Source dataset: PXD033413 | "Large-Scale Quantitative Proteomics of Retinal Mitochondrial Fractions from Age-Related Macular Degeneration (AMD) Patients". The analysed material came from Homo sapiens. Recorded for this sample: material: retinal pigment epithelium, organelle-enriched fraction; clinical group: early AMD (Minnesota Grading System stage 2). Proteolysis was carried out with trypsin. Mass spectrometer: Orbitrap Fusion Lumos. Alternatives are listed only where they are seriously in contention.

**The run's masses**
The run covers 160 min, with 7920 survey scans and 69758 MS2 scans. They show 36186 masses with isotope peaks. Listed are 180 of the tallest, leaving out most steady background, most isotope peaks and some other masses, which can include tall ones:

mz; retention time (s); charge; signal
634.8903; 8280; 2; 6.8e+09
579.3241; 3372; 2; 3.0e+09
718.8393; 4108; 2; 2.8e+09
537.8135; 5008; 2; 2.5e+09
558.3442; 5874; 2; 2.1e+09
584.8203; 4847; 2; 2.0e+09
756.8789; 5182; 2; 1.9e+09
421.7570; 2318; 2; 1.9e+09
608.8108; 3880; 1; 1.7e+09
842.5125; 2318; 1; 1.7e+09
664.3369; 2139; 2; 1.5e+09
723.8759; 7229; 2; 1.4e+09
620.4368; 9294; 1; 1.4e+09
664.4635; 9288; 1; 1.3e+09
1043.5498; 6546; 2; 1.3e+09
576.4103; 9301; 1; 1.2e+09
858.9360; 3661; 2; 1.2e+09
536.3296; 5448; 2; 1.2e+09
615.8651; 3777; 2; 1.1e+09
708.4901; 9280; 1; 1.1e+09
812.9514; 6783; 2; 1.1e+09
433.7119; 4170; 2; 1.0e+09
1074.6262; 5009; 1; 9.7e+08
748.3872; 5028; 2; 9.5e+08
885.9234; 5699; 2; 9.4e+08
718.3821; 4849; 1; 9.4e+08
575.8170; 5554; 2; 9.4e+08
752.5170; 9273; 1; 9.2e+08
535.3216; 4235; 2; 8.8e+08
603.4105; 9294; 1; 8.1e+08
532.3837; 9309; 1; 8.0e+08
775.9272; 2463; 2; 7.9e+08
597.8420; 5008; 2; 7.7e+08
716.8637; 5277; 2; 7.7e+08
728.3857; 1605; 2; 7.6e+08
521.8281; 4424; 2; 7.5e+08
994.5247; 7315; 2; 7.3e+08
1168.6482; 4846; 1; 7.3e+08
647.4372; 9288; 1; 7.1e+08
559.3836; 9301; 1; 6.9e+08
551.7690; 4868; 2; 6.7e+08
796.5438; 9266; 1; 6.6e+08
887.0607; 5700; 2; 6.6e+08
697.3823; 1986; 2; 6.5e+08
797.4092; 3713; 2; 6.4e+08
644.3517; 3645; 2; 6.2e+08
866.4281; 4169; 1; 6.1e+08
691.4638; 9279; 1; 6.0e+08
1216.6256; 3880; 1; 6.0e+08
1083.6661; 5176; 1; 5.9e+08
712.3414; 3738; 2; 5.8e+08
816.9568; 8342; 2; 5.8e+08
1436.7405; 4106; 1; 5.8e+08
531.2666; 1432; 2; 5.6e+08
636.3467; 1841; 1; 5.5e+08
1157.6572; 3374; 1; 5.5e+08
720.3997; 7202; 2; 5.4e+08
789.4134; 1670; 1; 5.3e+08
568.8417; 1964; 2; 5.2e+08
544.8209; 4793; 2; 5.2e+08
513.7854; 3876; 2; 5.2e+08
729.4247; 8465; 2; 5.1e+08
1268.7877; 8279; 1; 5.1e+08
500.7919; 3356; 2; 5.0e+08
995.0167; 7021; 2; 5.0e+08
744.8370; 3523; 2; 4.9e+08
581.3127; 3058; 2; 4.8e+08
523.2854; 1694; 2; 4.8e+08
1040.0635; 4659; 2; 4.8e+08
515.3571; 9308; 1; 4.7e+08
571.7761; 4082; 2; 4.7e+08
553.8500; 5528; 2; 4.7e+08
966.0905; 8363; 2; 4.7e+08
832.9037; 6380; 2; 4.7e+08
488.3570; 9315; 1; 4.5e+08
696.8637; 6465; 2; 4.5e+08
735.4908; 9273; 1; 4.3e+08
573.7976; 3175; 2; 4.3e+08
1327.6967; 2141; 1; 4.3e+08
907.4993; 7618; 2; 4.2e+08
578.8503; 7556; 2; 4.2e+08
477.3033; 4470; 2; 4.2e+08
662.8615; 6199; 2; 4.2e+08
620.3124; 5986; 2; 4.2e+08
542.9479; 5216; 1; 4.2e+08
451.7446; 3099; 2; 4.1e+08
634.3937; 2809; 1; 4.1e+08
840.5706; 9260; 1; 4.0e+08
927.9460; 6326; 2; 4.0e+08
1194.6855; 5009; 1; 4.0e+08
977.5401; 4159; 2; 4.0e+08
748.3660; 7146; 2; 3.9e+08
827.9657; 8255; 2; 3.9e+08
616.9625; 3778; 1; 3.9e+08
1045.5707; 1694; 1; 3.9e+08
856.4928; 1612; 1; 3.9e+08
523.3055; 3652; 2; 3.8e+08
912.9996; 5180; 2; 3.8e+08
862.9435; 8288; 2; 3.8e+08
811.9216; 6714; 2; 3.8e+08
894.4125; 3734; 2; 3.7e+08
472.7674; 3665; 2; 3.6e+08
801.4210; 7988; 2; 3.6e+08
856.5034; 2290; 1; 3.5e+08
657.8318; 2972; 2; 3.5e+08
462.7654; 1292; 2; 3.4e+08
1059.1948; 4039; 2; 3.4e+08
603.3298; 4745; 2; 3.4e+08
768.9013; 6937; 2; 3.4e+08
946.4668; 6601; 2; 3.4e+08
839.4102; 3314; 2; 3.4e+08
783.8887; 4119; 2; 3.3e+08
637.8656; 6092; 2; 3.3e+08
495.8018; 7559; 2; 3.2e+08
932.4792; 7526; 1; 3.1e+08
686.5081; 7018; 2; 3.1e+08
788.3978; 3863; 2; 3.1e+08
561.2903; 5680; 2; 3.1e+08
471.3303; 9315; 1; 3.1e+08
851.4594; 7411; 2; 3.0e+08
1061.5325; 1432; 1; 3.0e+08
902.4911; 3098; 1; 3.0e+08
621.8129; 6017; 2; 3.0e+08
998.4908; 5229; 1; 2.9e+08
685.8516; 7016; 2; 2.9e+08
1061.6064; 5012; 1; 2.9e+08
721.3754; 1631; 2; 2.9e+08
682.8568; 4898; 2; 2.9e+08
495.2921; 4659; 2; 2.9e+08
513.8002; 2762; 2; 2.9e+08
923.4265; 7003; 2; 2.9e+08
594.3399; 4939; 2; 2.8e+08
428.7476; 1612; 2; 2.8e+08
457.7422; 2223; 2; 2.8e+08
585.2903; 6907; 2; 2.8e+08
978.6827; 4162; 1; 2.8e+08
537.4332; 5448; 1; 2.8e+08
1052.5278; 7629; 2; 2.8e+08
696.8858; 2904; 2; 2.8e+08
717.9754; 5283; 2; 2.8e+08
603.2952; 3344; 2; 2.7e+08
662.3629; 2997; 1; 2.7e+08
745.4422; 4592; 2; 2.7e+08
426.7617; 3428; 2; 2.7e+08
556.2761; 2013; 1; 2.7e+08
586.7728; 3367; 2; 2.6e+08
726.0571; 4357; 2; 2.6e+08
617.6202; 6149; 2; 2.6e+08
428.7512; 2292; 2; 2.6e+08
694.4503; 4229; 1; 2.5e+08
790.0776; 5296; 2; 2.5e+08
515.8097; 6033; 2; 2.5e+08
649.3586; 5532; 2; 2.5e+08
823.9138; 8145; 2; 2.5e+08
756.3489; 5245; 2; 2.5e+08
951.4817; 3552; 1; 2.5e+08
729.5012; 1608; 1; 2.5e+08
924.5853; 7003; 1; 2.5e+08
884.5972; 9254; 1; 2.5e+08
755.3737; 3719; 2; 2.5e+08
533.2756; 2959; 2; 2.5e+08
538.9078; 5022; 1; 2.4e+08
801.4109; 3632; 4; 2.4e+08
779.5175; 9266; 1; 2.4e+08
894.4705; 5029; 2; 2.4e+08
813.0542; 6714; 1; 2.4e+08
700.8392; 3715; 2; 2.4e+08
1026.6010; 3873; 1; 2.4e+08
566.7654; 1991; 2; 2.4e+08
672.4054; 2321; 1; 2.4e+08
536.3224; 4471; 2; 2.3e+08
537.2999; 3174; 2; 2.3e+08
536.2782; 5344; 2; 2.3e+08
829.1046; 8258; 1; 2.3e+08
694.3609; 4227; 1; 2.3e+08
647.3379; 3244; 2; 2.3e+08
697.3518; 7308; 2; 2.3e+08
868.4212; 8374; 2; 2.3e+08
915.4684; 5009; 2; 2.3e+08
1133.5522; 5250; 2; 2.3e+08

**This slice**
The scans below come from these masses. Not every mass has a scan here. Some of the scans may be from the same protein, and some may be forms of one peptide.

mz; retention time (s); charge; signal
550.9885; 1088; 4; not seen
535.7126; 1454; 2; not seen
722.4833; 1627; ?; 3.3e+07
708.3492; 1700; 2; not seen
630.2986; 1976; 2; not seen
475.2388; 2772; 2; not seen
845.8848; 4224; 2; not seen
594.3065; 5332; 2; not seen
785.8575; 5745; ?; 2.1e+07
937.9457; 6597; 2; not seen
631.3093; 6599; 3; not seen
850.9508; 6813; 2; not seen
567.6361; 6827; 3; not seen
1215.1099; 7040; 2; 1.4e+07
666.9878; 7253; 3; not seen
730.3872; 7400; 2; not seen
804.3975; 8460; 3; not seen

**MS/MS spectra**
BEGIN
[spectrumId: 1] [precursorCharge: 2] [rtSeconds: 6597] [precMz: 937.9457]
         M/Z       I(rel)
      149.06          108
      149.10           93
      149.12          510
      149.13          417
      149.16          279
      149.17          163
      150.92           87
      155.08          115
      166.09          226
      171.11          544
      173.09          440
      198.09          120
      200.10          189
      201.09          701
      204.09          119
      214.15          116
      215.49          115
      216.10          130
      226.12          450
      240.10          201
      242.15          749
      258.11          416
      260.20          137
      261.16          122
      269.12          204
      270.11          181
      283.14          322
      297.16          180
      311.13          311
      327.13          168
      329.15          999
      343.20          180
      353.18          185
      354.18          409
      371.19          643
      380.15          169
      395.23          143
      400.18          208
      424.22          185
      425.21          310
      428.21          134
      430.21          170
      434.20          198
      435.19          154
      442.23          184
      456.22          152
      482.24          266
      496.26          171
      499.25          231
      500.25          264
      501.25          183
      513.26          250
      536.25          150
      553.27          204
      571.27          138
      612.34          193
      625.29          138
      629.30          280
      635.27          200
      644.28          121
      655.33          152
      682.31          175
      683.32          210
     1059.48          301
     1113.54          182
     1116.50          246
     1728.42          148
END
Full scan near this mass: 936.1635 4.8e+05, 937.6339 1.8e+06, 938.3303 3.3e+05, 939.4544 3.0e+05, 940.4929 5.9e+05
Fragment annotation:
166.09  y1
435.19  y4
635.27  y6
1059.48  y10
1116.50  y11
171.11  b2
242.15  b3
371.19  b4
499.25  b5
612.34  b6
353.18  b4-H2O
214.15  a3
343.20  a4
270.11  int(N[Ammonia-loss]TA)
283.14  int(GPQ)
297.16  int(PQA)
311.13  int(AEQ-H2O)
329.15  int(AEQ)
354.18  int(GPQA)
400.18  int(AQAE)
425.21  int(PQAQ)
428.21  int(VAEQ)
430.21  int(FGPQ)
442.23  int(AEQL)
Top candidate: AVAEQLFGPQAQAEN[Ammonia-loss]TAF, probability 65%
Protein: Retinaldehyde-binding protein 1 (RLBP1, P12271), if the peptide is right

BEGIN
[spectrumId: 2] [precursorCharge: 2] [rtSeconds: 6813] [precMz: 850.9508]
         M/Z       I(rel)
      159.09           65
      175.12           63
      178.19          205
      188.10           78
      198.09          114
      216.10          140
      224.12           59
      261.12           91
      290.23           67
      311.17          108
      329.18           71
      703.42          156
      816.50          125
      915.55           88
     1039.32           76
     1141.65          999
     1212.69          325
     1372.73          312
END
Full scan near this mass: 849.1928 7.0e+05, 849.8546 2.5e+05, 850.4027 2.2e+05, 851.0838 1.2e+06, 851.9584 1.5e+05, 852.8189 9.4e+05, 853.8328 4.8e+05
Fragment annotation:
175.12  y1
703.42  y6
816.50  y7
915.55  y8
1141.65  y10
1212.69  y11
1372.73  y12
216.10  b2
329.18  b3
198.09  b2-H2O
311.17  b3-H2O
188.10  a2
Top candidate: NTLC[Carbamidomethyl]APEVISLINTR, probability 99%
Protein: FAS-associated factor 2 (FAF2, Q96CS3)

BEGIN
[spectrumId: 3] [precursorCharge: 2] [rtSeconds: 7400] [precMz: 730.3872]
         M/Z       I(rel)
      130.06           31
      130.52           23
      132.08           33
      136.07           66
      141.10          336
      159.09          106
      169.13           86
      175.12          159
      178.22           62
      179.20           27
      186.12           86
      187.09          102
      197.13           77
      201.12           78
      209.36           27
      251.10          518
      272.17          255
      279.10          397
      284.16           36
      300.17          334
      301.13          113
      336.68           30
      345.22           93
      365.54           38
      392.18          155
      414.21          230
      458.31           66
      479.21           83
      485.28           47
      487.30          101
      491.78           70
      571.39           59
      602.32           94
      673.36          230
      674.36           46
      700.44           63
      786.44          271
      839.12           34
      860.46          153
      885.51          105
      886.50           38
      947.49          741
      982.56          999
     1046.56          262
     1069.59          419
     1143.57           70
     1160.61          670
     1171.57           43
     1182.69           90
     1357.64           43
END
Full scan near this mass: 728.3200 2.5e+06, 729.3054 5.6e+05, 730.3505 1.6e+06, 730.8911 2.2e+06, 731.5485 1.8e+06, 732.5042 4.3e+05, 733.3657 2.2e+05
Fragment annotation:
175.12  y1
345.22  y3
458.31  y4
571.39  y5
700.44  y6
860.46  y7
947.49  y8
1046.56  y9
1160.61  y10
300.17  b2
414.21  b3
1143.57  y10-NH3
272.17  a2
159.09  imm. W
Top candidate: LWNVSC[Carbamidomethyl]ELLGIR, probability 99%
Protein: Retinol dehydrogenase 12 (RDH12, Q96NR8)
Probable second peptide in the scan: DYLSPVLADLAQR, 2+, precursor 730.89. Ions: b2 279.10, b3 392.18, b4 479.21, y4 487.30, y5 602.32, y6 673.36, y7 786.44, y8 885.51, y9 982.56, y10 1069.59

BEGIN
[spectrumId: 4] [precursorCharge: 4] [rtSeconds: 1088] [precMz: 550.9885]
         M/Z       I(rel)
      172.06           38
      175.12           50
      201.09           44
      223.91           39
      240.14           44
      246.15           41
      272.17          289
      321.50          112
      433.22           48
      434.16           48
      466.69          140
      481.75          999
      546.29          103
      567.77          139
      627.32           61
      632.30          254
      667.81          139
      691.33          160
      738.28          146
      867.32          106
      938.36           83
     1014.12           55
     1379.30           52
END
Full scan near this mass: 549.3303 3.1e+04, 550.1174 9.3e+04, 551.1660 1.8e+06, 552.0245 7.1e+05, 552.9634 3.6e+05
Fragment annotation:
175.12  y1
272.17  y2
433.22  y7 2+
481.75  y8 2+
321.50  y8 3+
567.77  y10 2+
632.30  y11 2+
667.81  y12 2+
738.28  b6
867.32  b7
434.16  b7 2+
938.36  b8
201.09  int(EA)
691.33  int(PGNRHE)
Top candidate: DNQHQDEAEGDPGNRHEPR, probability 90%
Protein: Golgi integral membrane protein 4 (GOLIM4, O00461)

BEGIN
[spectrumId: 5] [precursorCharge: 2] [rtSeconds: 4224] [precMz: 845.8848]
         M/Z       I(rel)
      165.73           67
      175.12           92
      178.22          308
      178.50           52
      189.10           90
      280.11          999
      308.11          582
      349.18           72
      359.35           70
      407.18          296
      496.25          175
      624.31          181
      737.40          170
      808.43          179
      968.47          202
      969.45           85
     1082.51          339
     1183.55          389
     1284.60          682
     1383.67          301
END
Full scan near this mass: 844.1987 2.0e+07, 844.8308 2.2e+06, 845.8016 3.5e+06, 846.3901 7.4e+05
Fragment annotation:
175.12  y1
349.18  y3
496.25  y4
624.31  y5
737.40  y6
808.43  y7
968.47  y8
1082.51  y9
1183.55  y10
1284.60  y11
1383.67  y12
308.11  b2
407.18  b3
280.11  a2
Top candidate: C[Carbamidomethyl]FVTTNC[Carbamidomethyl]ALQFSSR, probability 99%
Protein: DnaJ homolog subfamily C member 11 (DNAJC11, Q9NVH1)

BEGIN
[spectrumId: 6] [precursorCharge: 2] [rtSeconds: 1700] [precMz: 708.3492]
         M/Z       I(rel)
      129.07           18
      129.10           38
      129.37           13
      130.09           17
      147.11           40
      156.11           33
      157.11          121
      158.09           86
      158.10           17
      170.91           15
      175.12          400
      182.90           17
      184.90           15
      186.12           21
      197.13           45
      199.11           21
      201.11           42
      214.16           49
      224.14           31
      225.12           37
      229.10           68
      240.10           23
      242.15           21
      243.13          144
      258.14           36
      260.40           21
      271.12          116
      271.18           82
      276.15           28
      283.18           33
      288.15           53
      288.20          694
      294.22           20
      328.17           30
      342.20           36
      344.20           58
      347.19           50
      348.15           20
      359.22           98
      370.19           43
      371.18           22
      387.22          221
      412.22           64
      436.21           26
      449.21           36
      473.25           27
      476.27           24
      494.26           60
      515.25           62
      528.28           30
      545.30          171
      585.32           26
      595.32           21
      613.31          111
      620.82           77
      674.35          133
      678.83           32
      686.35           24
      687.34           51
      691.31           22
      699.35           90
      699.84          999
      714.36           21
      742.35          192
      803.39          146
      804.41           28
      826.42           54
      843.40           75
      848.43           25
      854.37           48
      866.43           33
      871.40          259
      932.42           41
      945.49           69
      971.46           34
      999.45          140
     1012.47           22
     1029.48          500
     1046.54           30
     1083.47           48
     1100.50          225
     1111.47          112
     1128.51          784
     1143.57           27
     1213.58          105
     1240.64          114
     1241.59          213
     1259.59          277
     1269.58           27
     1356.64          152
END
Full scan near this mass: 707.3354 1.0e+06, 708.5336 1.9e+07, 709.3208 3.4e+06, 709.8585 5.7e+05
Fragment annotation:
175.12  y1
288.20  y2
545.30  y4
674.35  y5
803.39  y6
932.42  y7
1029.48  y8
515.25  y8 2+
1259.59  y10
288.15  b2
387.22  b3
613.31  b5
742.35  b6
871.40  b7
436.21  b7 2+
999.45  b8
1128.51  b9
1241.59  b10
157.11  y1-H2O
158.09  y1-NH3
271.18  y2-NH3
528.28  y4-NH3
271.12  b2-NH3
370.19  b3-NH3
854.37  b7-NH3
1111.47  b9-NH3
359.22  a3
585.32  a5
714.36  a6
843.40  a7
971.46  a8
1100.50  a9
1213.58  a10
699.35  precursor-H2O 2+
699.84  precursor-NH3 2+
197.13  int(VP)
328.17  int(MVP)
Top candidate: RMVPEEEQELR, probability 99%
Protein: Retinaldehyde-binding protein 1 (RLBP1, P12271)

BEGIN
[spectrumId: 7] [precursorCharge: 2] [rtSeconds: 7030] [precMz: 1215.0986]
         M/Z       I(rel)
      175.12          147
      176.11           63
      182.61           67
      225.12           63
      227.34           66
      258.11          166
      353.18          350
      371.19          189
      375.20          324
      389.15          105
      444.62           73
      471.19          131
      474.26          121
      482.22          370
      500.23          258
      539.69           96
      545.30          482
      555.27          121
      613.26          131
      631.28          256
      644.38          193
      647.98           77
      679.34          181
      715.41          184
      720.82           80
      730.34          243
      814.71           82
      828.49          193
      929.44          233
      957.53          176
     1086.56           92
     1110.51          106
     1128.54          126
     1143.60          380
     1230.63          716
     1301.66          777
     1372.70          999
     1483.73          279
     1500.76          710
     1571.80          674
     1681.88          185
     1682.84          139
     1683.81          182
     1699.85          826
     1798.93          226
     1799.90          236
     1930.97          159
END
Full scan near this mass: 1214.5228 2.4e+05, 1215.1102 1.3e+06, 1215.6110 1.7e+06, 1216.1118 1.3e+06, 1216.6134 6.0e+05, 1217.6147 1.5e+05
Fragment annotation:
175.12  y1
375.20  y3
474.26  y4
545.30  y5
644.38  y6
715.41  y7
828.49  y8
957.53  y9
1143.60  y11
1230.63  y12
1301.66  y13
1372.70  y14
1500.76  y15
1571.80  y16
1699.85  y17
1798.93  y18
371.19  b3
500.23  b4
631.28  b5
730.34  b6
929.44  b8
1128.54  b10
1483.73  y15-NH3
225.12  b2-H2O
353.18  b3-H2O
482.22  b4-H2O
613.26  b5-H2O
1110.51  b10-H2O
258.11  int(QE)
389.15  int(QEM)
Top candidate: ELQEMVQAQAASGEELAVAVAER, probability 99%
Protein: Retinaldehyde-binding protein 1 (RLBP1, P12271)

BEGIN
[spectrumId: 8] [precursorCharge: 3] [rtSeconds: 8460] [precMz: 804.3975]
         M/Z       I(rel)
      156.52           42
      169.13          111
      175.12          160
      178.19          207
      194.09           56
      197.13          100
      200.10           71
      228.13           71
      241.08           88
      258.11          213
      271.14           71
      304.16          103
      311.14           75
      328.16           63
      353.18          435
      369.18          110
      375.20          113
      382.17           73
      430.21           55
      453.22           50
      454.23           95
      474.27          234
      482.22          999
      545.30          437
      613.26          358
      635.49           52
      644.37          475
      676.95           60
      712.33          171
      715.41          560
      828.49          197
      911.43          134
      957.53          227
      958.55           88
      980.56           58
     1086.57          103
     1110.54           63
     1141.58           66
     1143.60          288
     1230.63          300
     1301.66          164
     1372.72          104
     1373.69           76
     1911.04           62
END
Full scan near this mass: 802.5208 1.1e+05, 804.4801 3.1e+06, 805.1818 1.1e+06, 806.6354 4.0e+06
Against scan 7, the neutral mass is about 18.01 Da lighter. Shared peaks include that scan's y6, y7, y8, y9, y11, y12, y13 and y14. Shifted by that mass: that scan's b4 to 482.22, b5 to 613.26, b6 to 712.33, b8 to 911.43, b10 to 1110.54.
Fragment annotation:
175.12  y1
304.16  y2
375.20  y3
474.27  y4
545.30  y5
644.37  y6
715.41  y7
828.49  y8
957.53  y9
1086.57  y10
1143.60  y11
1230.63  y12
1301.66  y13
1372.72  y14
1141.58  y22 2+
482.22  b4
613.26  b5
712.33  b6
911.43  b8
1110.54  b10
353.18  b3-H2O
454.23  a4
200.10  int(QA)
228.13  int(VQ)
271.14  int(AQA)
328.16  int(QAQ)
430.21  int(MVQA)
Top candidate: ELQE[Dehydrated]MVQAQAASGEELAVAVAER, probability 60%; E[Dehydrated]LQEMVQAQAASGEELAVAVAER, probability 15%
Protein: Retinaldehyde-binding protein 1 (RLBP1, P12271), if the peptide is right

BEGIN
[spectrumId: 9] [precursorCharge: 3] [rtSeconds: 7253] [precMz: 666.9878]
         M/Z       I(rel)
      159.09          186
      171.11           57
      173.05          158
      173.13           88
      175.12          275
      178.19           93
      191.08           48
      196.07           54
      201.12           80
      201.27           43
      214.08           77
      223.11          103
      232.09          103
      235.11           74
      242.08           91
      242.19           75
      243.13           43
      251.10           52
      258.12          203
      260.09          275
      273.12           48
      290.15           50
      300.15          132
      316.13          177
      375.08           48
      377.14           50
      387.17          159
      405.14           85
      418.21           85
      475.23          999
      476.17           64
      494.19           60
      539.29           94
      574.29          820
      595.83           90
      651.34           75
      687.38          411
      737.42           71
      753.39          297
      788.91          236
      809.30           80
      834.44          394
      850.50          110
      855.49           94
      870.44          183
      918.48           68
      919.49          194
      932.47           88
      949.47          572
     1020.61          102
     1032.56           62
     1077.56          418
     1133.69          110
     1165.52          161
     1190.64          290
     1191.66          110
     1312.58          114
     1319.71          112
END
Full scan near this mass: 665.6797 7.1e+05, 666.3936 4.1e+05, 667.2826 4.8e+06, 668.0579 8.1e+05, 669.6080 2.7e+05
Fragment annotation:
175.12  y1
290.15  y2
418.21  y3
475.23  y4
574.29  y5
687.38  y6
834.44  y7
949.47  y8
1077.56  y9
539.29  y9 2+
1190.64  y10
595.83  y10 2+
753.39  y12 2+
788.91  y13 2+
870.44  y14 2+
173.05  b2
260.09  b3
494.19  b5
809.30  b7
1165.52  b10
1312.58  b11
273.12  y2-NH3
651.34  y11-H2O 2+
242.08  b3-H2O
405.14  b4-H2O
232.09  a3
223.11  int(SY-CO)
235.11  int(YA)
242.19  int(IK)
243.13  int(EI)
251.10  int(SY)
258.12  int(AW)
316.13  int(WE)
387.17  int(AWE)
159.09  imm. W
Top candidate: DGSYAWEIKDFLVGQDR, probability 99%
Protein: LRP chaperone MESD (MESD, Q14696)

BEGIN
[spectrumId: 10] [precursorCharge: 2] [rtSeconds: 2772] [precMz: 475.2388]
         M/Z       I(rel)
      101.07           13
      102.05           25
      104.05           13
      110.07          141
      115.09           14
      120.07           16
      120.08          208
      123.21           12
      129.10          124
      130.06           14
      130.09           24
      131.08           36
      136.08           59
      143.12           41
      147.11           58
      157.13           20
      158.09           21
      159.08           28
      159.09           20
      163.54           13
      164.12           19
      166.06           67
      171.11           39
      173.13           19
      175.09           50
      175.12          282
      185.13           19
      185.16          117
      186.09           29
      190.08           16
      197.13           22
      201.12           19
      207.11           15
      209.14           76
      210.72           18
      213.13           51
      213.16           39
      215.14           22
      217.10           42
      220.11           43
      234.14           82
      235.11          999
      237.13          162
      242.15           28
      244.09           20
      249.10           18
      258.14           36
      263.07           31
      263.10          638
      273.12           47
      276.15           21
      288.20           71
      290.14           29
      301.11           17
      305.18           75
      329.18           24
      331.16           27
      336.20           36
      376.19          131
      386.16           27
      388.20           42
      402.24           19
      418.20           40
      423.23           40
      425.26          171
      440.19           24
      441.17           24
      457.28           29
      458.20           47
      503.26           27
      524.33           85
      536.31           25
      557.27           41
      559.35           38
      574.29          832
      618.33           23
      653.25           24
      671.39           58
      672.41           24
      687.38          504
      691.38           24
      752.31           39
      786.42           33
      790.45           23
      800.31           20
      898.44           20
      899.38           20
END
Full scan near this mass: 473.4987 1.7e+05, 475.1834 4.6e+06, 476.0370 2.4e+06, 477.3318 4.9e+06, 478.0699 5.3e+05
Compared with scan 9, this peptide measures about 1049.48 Da lighter. The peaks in common include that scan's y1, y2, y3, y5 and y6. Moved by the same mass: scan 9's b11 to 263.10 (b2 here).
Fragment annotation:
175.12  y1
290.14  y2
418.20  y3
574.29  y5
687.38  y6
263.10  b2
376.19  b3
158.09  y1-NH3
273.12  y2-NH3
458.20  y4-NH3
557.27  y5-NH3
235.11  a2
185.16  int(LV-CO)
186.09  int(GQ)
213.16  int(LV)
244.09  int(QD)
301.11  int(GQD)
101.07  imm. Q
120.08  imm. F
Top candidate: DFLVGQDR, probability 98%
Protein: LRP chaperone MESD (MESD, Q14696)

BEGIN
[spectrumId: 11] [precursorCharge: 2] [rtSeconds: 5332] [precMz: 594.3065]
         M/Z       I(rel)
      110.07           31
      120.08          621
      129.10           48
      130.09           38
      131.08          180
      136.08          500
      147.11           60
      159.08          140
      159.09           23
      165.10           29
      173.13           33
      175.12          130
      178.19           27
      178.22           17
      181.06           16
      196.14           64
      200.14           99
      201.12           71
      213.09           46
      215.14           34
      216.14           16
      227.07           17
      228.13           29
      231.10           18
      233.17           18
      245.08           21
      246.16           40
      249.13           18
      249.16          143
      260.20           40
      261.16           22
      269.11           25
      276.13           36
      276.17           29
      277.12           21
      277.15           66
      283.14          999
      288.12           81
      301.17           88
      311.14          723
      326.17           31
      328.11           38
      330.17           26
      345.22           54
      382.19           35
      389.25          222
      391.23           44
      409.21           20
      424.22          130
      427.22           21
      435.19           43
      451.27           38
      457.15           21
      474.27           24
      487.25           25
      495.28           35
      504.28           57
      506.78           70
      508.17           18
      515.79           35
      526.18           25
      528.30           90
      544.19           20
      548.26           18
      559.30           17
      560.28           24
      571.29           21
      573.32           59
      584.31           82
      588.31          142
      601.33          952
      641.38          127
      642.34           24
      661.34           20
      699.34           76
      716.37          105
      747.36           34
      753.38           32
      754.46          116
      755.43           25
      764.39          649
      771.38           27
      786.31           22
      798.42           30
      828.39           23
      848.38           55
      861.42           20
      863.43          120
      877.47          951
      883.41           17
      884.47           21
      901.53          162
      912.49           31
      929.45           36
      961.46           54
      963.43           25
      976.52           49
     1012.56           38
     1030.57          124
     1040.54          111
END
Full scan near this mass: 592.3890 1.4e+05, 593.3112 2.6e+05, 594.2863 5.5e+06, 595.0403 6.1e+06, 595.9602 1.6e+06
Fragment annotation:
175.12  y1
276.17  y2
389.25  y3
504.28  y4
601.33  y5
301.17  y5 2+
764.39  y6
877.47  y7
1040.54  y8
311.14  b2
424.22  b3
487.25  y4-NH3
584.31  y5-NH3
747.36  y6-NH3
283.14  a2
213.09  int(PD)
215.14  int(IT)
249.16  int(YL-CO)
277.15  int(YL)
326.17  int(PDI)
330.17  int(DIT)
427.22  int(PDIT)
120.08  imm. F
136.08  imm. Y
Top candidate: FYLYPDITR, probability 99%
Protein: Sodium- and chloride-dependent taurine transporter (SLC6A6, P31641)
Probable second peptide in the scan: EDTESLEIFQNEVAR, 3+, precursor 593.95. Ions: b2 245.08, y2 246.16, y3 345.22, y4 474.27, y5 588.31, y6 716.37, y7 863.43, y8 976.52

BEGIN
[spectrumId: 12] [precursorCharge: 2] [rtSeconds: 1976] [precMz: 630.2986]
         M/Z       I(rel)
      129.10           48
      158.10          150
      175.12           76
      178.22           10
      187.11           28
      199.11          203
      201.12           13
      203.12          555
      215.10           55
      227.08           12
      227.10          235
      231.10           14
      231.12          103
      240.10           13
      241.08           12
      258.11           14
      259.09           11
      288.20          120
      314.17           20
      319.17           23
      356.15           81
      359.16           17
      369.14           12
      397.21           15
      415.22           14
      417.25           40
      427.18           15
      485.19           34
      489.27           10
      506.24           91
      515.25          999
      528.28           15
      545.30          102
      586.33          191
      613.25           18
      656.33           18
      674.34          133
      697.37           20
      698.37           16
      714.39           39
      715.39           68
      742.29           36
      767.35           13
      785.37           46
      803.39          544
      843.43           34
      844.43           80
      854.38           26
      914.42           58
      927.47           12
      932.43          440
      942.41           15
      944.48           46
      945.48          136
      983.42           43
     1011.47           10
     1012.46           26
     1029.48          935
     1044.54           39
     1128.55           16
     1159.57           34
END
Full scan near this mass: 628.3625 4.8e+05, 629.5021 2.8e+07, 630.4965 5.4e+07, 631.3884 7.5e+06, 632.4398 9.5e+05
Compared with scan 6, this peptide measures about 156.10 Da lighter. Recurring here: scan 6's y1, y2, y4, y5, y6, y7, y8 and y8 2+. Shifted by that mass: that scan's b3 to 231.12 (b2 here).
Fragment annotation:
175.12  y1
288.20  y2
417.25  y3
545.30  y4
674.34  y5
803.39  y6
932.43  y7
1029.48  y8
515.25  y8 2+
1128.55  y9
231.12  b2
528.28  y4-NH3
656.33  y5-H2O
785.37  y6-H2O
914.42  y7-H2O
1011.47  y8-H2O
1012.46  y8-NH3
506.24  y8-H2O 2+
203.12  a2
199.11  int(PE-CO)
227.10  int(PE)
231.10  int(EE-CO)
240.10  int(EQ-H2O)
241.08  int(EE-H2O)
258.11  int(EQ)
259.09  int(EE)
356.15  int(PEE)
485.19  int(PEEE)
613.25  int(PEEEQ)
742.29  int(PEEEQE)
Top candidate: MVPEEEQELR, probability 99%
Protein: Retinaldehyde-binding protein 1 (RLBP1, P12271)
Probable second peptide in the scan: VDVTEQPGLSGR, 2+, precursor 629.32. Ions: b2 215.10, b3 314.17, y3 319.17, b4 415.22, y6 586.33, y7 714.39, y8 843.43, y9 944.48

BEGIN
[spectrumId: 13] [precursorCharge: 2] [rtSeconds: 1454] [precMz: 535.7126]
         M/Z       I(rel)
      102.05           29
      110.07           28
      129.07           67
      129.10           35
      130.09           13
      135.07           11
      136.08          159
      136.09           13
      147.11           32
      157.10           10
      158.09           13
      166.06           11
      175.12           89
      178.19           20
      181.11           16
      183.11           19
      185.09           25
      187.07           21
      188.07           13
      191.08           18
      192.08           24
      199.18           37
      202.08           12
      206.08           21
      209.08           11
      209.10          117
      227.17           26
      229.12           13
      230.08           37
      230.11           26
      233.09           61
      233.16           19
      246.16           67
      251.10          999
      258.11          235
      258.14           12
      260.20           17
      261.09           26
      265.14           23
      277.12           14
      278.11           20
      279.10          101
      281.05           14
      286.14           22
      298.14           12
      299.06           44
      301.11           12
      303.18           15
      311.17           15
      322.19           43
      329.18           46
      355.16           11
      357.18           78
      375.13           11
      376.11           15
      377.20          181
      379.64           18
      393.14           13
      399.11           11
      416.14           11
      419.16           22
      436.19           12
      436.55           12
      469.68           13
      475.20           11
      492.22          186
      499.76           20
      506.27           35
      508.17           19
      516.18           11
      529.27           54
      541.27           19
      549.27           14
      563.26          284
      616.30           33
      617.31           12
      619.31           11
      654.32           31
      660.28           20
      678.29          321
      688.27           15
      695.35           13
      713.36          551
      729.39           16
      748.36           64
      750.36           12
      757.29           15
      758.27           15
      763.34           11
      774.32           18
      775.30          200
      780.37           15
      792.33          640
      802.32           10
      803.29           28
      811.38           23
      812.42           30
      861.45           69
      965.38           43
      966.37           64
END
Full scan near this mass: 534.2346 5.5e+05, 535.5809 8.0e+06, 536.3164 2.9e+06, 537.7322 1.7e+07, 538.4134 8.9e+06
Fragment annotation:
175.12  y1
246.16  y2
377.20  y3
492.22  y4
563.26  y5
678.29  y6
792.33  y7
279.10  b2
393.14  b3
508.17  b4
158.09  y1-NH3
475.20  y4-NH3
774.32  y7-H2O
775.30  y7-NH3
469.68  y8-NH3 2+
261.09  b2-H2O
375.13  b3-H2O
376.11  b3-NH3
251.10  a2
187.07  int(DA)
202.08  int(ND-CO)
230.08  int(ND)
278.11  int(YN)
301.11  int(NDA)
416.14  int(NDAD)
136.08  imm. Y
Top candidate: DYNDADMAR, probability 99%
Protein: LRP chaperone MESD (MESD, Q14696)
Probable second peptide in the scan: AHIAQLC[Carbamidomethyl]EK, 2+, precursor 535.28. Ions: y1 147.11, b2 209.10, b3 322.19, y4 549.27, y6 748.36, y7 861.45

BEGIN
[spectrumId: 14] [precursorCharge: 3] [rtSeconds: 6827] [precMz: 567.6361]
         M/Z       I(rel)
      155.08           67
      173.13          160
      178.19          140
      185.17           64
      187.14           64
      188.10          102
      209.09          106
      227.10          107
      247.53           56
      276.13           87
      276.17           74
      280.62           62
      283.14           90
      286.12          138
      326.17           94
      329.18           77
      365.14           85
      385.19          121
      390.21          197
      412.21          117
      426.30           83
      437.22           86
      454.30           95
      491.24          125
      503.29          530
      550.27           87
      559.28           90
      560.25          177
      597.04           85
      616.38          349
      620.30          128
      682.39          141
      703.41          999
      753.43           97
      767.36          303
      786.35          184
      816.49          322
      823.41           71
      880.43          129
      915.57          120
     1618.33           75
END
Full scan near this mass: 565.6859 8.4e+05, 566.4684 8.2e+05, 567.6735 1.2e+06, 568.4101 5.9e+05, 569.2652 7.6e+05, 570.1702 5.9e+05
The same neutral mass as scan 2, at another charge and at about the same time. Shared peaks include that scan's b3, y6 and y7.
Fragment annotation:
276.17  y2
390.21  y3
503.29  y4
616.38  y5
703.41  y6
816.49  y7
915.57  y8
329.18  b3
560.25  b5
786.35  b7
188.10  a2
209.09  int(PE-H2O)
227.10  int(PE)
326.17  int(PEV)
Top candidate: NTLC[Carbamidomethyl]APEVISLINTR, probability 99%
Protein: FAS-associated factor 2 (FAF2, Q96CS3)

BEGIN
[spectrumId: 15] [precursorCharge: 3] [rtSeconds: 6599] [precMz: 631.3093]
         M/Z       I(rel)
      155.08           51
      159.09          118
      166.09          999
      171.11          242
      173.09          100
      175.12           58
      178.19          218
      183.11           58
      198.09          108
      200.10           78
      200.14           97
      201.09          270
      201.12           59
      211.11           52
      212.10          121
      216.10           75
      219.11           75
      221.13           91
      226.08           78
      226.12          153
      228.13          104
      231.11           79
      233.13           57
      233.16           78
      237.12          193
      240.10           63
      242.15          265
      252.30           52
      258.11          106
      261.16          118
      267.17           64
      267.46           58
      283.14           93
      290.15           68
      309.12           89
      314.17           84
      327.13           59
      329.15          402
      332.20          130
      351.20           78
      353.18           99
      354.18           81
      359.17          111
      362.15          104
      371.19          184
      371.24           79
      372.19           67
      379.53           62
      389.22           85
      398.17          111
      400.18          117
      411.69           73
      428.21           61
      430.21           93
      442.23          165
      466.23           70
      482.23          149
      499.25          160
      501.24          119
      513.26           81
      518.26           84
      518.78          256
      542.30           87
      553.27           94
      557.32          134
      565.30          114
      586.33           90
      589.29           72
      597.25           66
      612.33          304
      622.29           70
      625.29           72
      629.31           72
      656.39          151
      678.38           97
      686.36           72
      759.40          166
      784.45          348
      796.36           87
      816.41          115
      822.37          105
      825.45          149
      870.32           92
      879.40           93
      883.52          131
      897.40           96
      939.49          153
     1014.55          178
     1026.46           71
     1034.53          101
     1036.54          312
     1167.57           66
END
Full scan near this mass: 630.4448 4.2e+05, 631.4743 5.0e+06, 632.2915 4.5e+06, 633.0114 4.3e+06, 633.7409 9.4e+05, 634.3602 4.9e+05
Fragment annotation:
166.09  y1
237.12  y2
171.11  b2
242.15  b3
371.19  b4
499.25  b5
612.33  b6
759.40  b7
219.11  y2-H2O
353.18  b4-H2O
283.14  int(GPQ)
329.15  int(AEQ)
354.18  int(GPQA)
389.22  int(QLF)
400.18  int(AQAE)
428.21  int(VAEQ)
442.23  int(AEQL)
518.26  int(EQLF)
625.29  int(PQAQAE)
Top candidate: AVAEQLFGPQAQAENTAF, probability 99%
Protein: Retinaldehyde-binding protein 1 (RLBP1, P12271)

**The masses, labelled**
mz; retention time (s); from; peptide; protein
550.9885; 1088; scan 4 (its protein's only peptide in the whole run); DNQHQDEAEGDPGNRHEPR; GOLIM4 (rests on one peptide)
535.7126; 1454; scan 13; DYNDADMAR; MESD
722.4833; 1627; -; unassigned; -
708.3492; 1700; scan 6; RMVPEEEQELR; RLBP1
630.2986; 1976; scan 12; MVPEEEQELR; RLBP1
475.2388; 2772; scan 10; DFLVGQDR; MESD
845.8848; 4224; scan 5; C[Carbamidomethyl]FVTTNC[Carbamidomethyl]ALQFSSR; DNAJC11
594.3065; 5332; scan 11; FYLYPDITR; SLC6A6
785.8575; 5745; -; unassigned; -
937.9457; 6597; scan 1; AVAEQLFGPQAQAEN[Ammonia-loss]TAF (uncertain); RLBP1, if the peptide is right
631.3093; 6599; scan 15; AVAEQLFGPQAQAENTAF; RLBP1
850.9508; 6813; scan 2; NTLC[Carbamidomethyl]APEVISLINTR; FAF2
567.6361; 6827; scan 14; NTLC[Carbamidomethyl]APEVISLINTR; FAF2
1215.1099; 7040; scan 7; ELQEMVQAQAASGEELAVAVAER; RLBP1
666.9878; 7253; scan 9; DGSYAWEIKDFLVGQDR; MESD
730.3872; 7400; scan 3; LWNVSC[Carbamidomethyl]ELLGIR; RDH12
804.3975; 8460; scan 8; ELQE[Dehydrated]MVQAQAASGEELAVAVAER (uncertain); RLBP1, if the peptide is right

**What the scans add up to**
- Scans 6, 7, 12 and 15: 4 peptides of Retinaldehyde-binding protein 1 (RLBP1, P12271). These scans cover residues 9-19, 65-87 and 300-317 of its 317 residues. Scans 1 and 8 may belong here too.
- Scans 9, 10 and 13: 3 peptides of LRP chaperone MESD (MESD, Q14696). These scans cover residues 57-65 and 163-179 of its 234 residues.